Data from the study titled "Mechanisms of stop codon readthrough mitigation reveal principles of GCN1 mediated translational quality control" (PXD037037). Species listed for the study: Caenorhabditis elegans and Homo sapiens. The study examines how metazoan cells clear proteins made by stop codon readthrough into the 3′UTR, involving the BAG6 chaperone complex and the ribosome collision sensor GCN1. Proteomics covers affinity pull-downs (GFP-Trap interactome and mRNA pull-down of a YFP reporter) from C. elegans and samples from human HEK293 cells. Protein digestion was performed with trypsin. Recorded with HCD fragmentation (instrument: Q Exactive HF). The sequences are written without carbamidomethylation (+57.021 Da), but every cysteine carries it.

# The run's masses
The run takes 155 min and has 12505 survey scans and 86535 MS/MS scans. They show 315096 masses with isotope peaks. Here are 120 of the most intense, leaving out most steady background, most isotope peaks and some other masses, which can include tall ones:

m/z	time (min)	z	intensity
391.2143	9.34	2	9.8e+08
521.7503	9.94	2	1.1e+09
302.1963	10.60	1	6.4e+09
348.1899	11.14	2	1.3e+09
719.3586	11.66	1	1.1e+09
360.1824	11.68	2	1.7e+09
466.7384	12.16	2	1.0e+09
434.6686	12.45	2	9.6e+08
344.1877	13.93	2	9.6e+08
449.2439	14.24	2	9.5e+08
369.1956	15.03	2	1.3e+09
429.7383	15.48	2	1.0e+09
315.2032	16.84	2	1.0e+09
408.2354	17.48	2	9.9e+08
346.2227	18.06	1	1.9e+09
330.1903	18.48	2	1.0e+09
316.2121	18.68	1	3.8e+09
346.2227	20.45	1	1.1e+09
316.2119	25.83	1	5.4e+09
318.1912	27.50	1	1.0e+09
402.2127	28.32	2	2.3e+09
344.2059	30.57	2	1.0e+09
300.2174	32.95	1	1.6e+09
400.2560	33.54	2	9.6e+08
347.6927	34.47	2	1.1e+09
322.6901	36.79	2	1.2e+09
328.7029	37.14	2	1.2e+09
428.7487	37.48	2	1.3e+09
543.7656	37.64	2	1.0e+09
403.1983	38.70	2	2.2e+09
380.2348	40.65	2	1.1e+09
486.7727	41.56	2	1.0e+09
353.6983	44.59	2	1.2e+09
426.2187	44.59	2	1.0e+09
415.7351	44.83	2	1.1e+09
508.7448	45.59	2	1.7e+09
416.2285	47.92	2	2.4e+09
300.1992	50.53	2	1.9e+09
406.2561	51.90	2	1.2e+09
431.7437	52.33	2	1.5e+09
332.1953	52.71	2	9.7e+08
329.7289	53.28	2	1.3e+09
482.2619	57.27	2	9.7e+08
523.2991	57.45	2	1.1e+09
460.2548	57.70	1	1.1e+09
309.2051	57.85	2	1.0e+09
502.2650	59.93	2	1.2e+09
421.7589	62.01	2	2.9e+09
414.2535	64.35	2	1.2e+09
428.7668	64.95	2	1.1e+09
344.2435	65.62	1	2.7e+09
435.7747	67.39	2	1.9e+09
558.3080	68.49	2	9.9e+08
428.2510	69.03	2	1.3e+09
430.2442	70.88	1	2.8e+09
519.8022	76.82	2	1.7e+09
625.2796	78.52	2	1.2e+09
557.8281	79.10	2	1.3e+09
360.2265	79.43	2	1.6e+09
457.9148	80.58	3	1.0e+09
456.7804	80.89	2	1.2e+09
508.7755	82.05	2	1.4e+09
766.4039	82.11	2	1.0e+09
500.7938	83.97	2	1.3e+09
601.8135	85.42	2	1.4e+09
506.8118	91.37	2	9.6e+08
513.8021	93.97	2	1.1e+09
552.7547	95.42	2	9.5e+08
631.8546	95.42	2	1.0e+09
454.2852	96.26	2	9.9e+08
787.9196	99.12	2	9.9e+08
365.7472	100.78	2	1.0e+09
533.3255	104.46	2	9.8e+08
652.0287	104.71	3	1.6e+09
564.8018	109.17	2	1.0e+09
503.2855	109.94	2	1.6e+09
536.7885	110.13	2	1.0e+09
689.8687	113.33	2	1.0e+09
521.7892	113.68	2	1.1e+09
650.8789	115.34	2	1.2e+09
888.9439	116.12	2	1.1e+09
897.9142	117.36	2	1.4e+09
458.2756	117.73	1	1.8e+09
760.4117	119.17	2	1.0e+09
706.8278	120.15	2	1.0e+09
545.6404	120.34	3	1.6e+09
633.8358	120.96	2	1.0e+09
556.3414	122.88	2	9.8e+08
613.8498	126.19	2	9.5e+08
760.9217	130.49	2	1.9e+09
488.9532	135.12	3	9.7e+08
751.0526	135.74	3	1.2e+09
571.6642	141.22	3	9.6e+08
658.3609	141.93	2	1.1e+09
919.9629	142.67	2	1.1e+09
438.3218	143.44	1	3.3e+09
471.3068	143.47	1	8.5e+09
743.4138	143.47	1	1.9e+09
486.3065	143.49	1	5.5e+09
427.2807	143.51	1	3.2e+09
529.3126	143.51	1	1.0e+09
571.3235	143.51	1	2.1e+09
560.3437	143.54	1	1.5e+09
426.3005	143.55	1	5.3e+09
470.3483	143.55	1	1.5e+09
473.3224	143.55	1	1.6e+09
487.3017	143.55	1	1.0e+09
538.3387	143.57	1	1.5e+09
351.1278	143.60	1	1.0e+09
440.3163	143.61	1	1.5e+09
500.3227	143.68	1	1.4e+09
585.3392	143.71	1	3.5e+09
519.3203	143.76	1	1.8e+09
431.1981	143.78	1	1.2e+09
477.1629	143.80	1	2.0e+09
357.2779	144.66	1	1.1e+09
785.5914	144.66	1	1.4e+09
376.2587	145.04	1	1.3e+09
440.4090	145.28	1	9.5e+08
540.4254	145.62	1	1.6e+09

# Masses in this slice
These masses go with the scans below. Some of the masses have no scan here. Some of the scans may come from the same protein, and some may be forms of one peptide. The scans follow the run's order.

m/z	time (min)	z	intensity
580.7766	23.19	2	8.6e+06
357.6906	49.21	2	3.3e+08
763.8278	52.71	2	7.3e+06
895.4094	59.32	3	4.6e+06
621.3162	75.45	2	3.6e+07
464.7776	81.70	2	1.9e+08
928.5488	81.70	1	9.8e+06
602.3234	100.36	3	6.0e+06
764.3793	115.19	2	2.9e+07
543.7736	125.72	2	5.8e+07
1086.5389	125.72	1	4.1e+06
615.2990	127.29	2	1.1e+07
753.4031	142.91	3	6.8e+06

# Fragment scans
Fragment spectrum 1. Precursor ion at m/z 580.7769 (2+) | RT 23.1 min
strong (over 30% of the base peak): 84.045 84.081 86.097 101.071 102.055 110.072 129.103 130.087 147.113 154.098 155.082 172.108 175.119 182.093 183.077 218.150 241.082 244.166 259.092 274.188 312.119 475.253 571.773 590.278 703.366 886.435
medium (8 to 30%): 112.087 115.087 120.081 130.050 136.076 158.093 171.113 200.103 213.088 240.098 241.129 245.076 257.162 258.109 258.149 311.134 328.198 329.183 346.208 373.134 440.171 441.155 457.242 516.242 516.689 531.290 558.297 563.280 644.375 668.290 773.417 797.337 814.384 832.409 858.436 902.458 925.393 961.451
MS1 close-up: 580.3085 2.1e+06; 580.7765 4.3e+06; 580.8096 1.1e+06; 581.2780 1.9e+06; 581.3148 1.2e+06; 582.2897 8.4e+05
Peaks accounted for: 147.113 y1 +K | 218.150 y2 +A | 346.208 y3 +Q | 475.253 y4 +E | 590.278 y5 +D | 703.366 y6 +L | 832.409 y7 +E | 961.451 y8 +E | 200.103 b2 +QA | 129.103 y1-H2O | 130.087 y1-NH3 | 328.198 y3-H2O | 329.183 y3-NH3 | 457.242 y4-H2O | 814.384 y7-H2O | 182.093 b2-H2O | 183.077 b2-NH3 | 311.134 b3-H2O | 312.119 b3-NH3 | 668.290 b6-H2O | 797.337 b7-H2O | 925.393 b8-H2O | 101.071 a1 | 172.108 a2 | 571.773 parent-H2O++ | 240.098 int(EQ-H2O) | 241.082 int(EE-H2O) | 245.076 int(DE) | 258.109 int(EQ) | 259.092 int(EE) | 373.134 int(DEQ) | 84.045 Imm-E-H2O | 84.081 Imm-K-NH3 | 86.097 Imm-L/I | 102.055 Imm-E
Candidates, best first:
1. QAEELDEQAK - 99%

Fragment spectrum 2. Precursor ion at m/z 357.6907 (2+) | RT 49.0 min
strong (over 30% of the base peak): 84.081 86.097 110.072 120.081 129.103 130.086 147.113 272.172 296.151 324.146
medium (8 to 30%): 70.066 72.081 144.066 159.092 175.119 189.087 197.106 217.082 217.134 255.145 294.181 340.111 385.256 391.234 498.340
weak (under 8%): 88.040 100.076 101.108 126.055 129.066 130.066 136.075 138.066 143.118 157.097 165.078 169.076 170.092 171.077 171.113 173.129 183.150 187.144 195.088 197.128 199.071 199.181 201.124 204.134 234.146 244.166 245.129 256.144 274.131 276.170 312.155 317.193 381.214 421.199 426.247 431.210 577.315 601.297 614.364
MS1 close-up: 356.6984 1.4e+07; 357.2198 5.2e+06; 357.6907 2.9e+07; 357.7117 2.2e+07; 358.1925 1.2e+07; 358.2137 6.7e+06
Peaks accounted for: none
Candidates, best first: no reliable match

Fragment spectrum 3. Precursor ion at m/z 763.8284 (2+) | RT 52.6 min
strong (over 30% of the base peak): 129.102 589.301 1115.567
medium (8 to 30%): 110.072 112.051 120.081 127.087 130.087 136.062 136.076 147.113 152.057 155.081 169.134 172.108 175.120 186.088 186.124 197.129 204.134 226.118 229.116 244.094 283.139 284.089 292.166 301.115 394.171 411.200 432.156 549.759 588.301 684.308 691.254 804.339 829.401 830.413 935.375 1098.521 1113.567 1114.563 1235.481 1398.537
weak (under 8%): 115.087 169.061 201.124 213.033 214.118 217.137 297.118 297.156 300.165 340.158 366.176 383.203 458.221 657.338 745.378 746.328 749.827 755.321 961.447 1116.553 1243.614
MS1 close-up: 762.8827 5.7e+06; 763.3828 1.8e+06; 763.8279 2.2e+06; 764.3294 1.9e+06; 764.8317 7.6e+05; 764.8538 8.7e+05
Peaks accounted for: none
Candidates, best first: no peptide assigned

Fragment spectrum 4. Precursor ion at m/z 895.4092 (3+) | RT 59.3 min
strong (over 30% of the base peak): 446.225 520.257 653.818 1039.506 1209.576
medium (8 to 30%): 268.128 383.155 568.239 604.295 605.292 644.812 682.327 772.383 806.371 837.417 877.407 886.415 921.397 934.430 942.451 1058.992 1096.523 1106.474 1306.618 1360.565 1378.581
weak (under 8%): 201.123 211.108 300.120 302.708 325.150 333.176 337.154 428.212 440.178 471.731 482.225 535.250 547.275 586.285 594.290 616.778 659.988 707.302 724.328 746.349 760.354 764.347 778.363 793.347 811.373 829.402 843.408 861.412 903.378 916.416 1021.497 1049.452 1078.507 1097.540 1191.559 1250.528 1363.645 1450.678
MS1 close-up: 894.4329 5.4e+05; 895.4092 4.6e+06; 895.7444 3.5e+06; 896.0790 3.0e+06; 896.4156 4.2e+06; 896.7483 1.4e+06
Peaks accounted for: 333.176 y3 +GEK | 446.225 y4 +P[+15.9949] | 547.275 y5 +T | 604.295 y6 +G | 772.383 y8 +PA | 829.402 y9 +G | 942.451 y10 +P[+15.9949] | 471.731 y10++ | 1039.506 y11 +P | 520.257 y11++ | 1096.523 y12 +G | 1209.576 y13 +P[+15.9949] | 605.292 y13++ | 1306.618 y14 +P | 653.818 y14++ | 1363.645 y15 +G | 682.327 y15++ | 1450.678 y16 +S | 1058.992 y23++ | 568.239 b7 | 934.430 b11 | 1049.452 b12 +D | 1106.474 b13 +G | 1378.581 b16 +QSG | 428.212 y4-H2O | 586.285 y6-H2O | 1021.497 y11-H2O | 1078.507 y12-H2O | 1191.559 y13-H2O | 644.812 y14-H2O++ | 916.416 b11-H2O | 1360.565 b16-H2O | 211.108 int(PP[+15.9949]) | 268.128 int(P[+15.9949]GP) | 300.120 int(P[+15.9949]GE) | 325.150 int(GPP[+15.9949]G) | 383.155 int(P[+15.9949]GPD) | 440.178 int(P[+15.9949]GPDG) | 482.225 int(PP[+15.9949]GVD) | 535.250 int(PP[+15.9949]GPP[+15.9949]G)
Candidates, best first:
1. GAP[+15.9949]GPDGPP[+15.9949]GVDGQSGPP[+15.9949]GPP[+15.9949]GPAGTP[+15.9949]GEK - 60%

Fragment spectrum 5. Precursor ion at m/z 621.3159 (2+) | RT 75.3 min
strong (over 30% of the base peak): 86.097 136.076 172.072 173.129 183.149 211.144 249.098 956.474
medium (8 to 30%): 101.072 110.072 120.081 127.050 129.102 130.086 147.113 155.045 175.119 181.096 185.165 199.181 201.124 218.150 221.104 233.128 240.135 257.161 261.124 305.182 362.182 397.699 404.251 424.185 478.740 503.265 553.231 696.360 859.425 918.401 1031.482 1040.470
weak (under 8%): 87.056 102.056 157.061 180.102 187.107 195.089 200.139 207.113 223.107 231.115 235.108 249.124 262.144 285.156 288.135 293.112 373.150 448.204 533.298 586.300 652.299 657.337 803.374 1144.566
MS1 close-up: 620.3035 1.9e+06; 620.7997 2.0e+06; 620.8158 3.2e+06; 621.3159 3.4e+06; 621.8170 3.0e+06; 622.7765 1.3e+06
Peaks accounted for: 147.113 y1 +K | 218.150 y2 +A | 503.265 y5 +GPM | 803.374 y8 +AND | 918.401 y9 +D | 1031.482 y10 +I | 1144.566 y11 +L | 211.144 b2 +PL | 129.102 y1-H2O | 130.086 y1-NH3 | 200.139 y2-H2O | 201.124 y2-NH3 | 183.149 a2 | 86.097 Imm-L/I | 87.056 Imm-N
Candidates, best first:
1. PLIDANDGPMAK - 98%
Looks chimeric with: GNIPYYEVSAK (2+), giving 172.072 b2 | 285.156 b3 | 305.182 y3 | 404.251 y4 | 696.360 y6 | 859.425 y7 | 956.474 y8

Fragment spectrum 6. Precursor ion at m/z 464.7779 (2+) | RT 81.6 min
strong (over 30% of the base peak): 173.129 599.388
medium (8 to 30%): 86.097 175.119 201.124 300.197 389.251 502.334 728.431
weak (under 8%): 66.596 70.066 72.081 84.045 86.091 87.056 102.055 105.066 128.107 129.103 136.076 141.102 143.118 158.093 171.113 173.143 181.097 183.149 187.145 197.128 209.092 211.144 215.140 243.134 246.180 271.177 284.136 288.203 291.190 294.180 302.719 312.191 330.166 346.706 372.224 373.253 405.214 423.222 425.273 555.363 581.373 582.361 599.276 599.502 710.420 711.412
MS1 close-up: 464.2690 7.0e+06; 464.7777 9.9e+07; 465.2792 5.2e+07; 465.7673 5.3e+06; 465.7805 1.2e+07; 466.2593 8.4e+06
Peaks accounted for: 175.119 y1 +R | 288.203 y2 +I | 389.251 y3 +T | 502.334 y4 +L | 599.388 y5 +P | 300.197 y5++ | 728.431 y6 +E | 201.124 b2 +SI | 330.166 b3 +E | 158.093 y1-NH3 | 271.177 y2-NH3 | 372.224 y3-NH3 | 581.373 y5-H2O | 582.361 y5-NH3 | 291.190 y5-H2O++ | 710.420 y6-H2O | 173.129 a2 | 183.149 int(PL-CO) | 187.145 int(LT-CO) | 197.128 int(LT-H2O) | 211.144 int(PL) | 215.140 int(LT) | 243.134 int(IE) | 294.180 int(PLT-H2O) | 312.191 int(PLT) | 425.273 int(PLTI) | 70.066 Imm-P | 84.045 Imm-E-H2O | 86.097 Imm-L/I | 102.055 Imm-E
Candidates, best first:
1. SIEPLTIR - 99%

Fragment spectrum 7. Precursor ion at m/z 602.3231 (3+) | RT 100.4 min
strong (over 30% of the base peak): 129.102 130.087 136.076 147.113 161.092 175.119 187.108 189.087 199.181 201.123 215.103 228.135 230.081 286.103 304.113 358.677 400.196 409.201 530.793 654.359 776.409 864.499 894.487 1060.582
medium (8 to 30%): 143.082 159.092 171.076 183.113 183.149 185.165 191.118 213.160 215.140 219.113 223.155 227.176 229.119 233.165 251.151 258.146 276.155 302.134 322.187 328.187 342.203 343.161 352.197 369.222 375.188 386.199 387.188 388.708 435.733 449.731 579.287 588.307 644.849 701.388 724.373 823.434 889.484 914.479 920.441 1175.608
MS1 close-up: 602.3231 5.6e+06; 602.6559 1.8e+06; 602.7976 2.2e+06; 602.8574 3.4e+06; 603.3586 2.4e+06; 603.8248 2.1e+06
Peaks accounted for: 175.119 y1 +R | 369.222 y3 +PP | 776.409 y6 +PFY | 388.708 y6++ | 889.484 y7 +I | 251.151 b2 +HL | 579.287 b6 | 358.677 b7++ +H | 409.201 b8++ +T | 400.196 b8-H2O++ | 449.731 b9-H2O++ | 223.155 a2 | 352.197 a3 | 136.076 Imm-Y
Candidates, best first:
1. HLEAAGHTVIPFYPPR - 95%

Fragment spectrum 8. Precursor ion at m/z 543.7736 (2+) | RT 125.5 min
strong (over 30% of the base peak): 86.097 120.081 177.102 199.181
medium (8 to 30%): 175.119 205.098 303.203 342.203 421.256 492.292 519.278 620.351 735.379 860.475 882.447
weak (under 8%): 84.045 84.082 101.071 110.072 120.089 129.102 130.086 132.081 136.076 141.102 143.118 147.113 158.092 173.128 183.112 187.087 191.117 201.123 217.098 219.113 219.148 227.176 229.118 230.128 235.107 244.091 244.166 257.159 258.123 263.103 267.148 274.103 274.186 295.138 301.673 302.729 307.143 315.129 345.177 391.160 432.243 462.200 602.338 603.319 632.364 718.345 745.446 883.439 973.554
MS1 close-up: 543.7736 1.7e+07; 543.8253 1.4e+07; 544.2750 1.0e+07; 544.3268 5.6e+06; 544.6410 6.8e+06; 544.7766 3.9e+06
Peaks accounted for: 175.119 y1 +R | 274.186 y2 +V | 421.256 y3 +F | 492.292 y4 +A | 620.351 y5 +Q | 735.379 y6 +D | 882.447 y7 +F | 205.098 b2 +GF | 158.092 y1-NH3 | 257.159 y2-NH3 | 603.319 y5-NH3 | 718.345 y6-NH3 | 187.087 b2-H2O | 177.102 a2 | 191.117 int(AF-CO) | 219.113 int(AF) | 235.107 int(FD-CO) | 244.091 int(DQ) | 263.103 int(FD) | 315.129 int(DQA) | 391.160 int(FDQ) | 462.200 int(FDQA) | 84.045 Imm-Q-NH3 | 101.071 Imm-Q | 120.081 Imm-F
Candidates, best first:
1. GFFDQAFVR - 99%
Looks chimeric with: LLDLLSEGVK (2+), giving 147.113 y1 | 227.176 b2 | 303.203 y3 | 342.203 b3 | 432.243 y4 | 519.278 y5 | 632.364 y6 | 745.446 y7 | 860.475 y8 | 973.554 y9

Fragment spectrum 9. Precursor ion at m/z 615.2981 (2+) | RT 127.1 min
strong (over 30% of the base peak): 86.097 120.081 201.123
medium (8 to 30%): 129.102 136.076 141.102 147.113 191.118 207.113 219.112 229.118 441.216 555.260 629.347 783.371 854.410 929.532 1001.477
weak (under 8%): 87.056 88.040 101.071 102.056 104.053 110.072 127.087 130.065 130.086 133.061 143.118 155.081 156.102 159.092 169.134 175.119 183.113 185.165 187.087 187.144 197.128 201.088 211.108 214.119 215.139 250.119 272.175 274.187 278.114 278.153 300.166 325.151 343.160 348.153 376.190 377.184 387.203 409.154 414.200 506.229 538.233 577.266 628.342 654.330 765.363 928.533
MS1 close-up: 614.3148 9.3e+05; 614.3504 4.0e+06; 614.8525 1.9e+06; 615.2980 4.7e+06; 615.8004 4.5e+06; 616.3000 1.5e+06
Peaks accounted for: 147.113 y1 +K | 278.153 y2 +M | 441.216 y3 +Y | 555.260 y4 +N | 654.330 y5 +V | 783.371 y6 +E | 854.410 y7 +A | 1001.477 y8 +F | 229.118 b2 +DI | 376.190 b3 +F | 129.102 y1-H2O | 130.086 y1-NH3 | 538.233 y4-NH3 | 765.363 y6-H2O | 211.108 b2-H2O | 88.040 a1 | 201.123 a2 | 191.118 int(FA-CO) | 201.088 int(AE) | 214.119 int(VN) | 219.112 int(FA) | 250.119 int(NY-CO) | 278.114 int(NY) | 325.151 int(EVN-H2O) | 343.160 int(EVN) | 348.153 int(FAE) | 377.184 int(VNY) | 409.154 int(NYM) | 414.200 int(AEVN) | 86.097 Imm-L/I | 87.056 Imm-N | 102.056 Imm-E | 104.053 Imm-M | 120.081 Imm-F | 136.076 Imm-Y
Candidates, best first:
1. DIFAEVNYMK - 98%

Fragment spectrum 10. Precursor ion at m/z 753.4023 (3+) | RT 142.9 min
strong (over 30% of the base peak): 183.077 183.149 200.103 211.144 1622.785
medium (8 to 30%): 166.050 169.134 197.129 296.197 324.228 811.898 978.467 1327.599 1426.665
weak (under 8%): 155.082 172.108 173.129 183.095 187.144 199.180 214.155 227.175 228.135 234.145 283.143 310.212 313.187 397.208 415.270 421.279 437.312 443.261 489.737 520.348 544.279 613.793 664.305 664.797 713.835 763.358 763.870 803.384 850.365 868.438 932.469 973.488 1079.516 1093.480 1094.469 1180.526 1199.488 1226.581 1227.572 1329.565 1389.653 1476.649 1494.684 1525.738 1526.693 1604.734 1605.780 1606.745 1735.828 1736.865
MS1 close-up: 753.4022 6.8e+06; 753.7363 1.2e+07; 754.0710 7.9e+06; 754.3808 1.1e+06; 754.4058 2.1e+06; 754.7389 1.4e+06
Peaks accounted for: 234.145 y2 +SK | 397.208 y3 +Y | 544.279 y4 +F | 978.467 y7 +YRD | 489.737 y7++ | 1180.526 y9 +SD | 1327.599 y10 +F | 664.305 y10++ | 1426.665 y11 +V | 713.835 y11++ | 1525.738 y12 +V | 1622.785 y13 +P | 811.898 y13++ | 868.438 y14++ +I | 200.103 b2 +AQ | 313.187 b3 +I | 803.384 y13-NH3++ | 183.077 b2-NH3 | 172.108 a2 | 169.134 int(PV-CO) | 183.149 int(IP-CO) | 197.129 int(PV) | 199.180 int(II-CO) | 211.144 int(IP) | 227.175 int(II) | 296.197 int(PVV) | 310.212 int(IPV) | 324.228 int(IPI) | 421.279 int(PIIP) | 437.312 int(IPII) | 520.348 int(PIIPV)
Candidates, best first:
1. AQIPIIPVVFSDYRDFYSK - 99%

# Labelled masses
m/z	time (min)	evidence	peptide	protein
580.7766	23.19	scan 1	QAEELDEQAK	faah-1
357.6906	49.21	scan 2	not assigned	-
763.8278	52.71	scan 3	not assigned	-
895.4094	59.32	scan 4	GAP[+15.9949]GPDGPP[+15.9949]GVDGQSGPP[+15.9949]GPP[+15.9949]GPAGTP[+15.9949]GEK (uncertain)	sqt-3, if the peptide is right
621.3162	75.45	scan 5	PLIDANDGPMAK	faah-1
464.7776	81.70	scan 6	SIEPLTIR	Uncharacterized protein (Q20637)
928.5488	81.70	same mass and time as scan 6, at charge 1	SIEPLTIR	Uncharacterized protein (Q20637)
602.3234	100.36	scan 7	HLEAAGHTVIPFYPPR	faah-1
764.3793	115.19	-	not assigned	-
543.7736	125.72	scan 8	GFFDQAFVR	Cytochrome b-c1 complex subunit 8 (Q21817)
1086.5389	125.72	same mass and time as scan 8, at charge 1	GFFDQAFVR	Cytochrome b-c1 complex subunit 8 (Q21817)
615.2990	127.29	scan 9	DIFAEVNYMK	sqt-3
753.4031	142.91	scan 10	AQIPIIPVVFSDYRDFYSK	acl-2

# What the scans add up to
- Scans 1, 5 and 7: 3 peptides of Fatty acid amide hydrolase 1 (faah-1, Q17449). These scans cover residues 113-122, 271-282 and 351-366 of its 572 residues.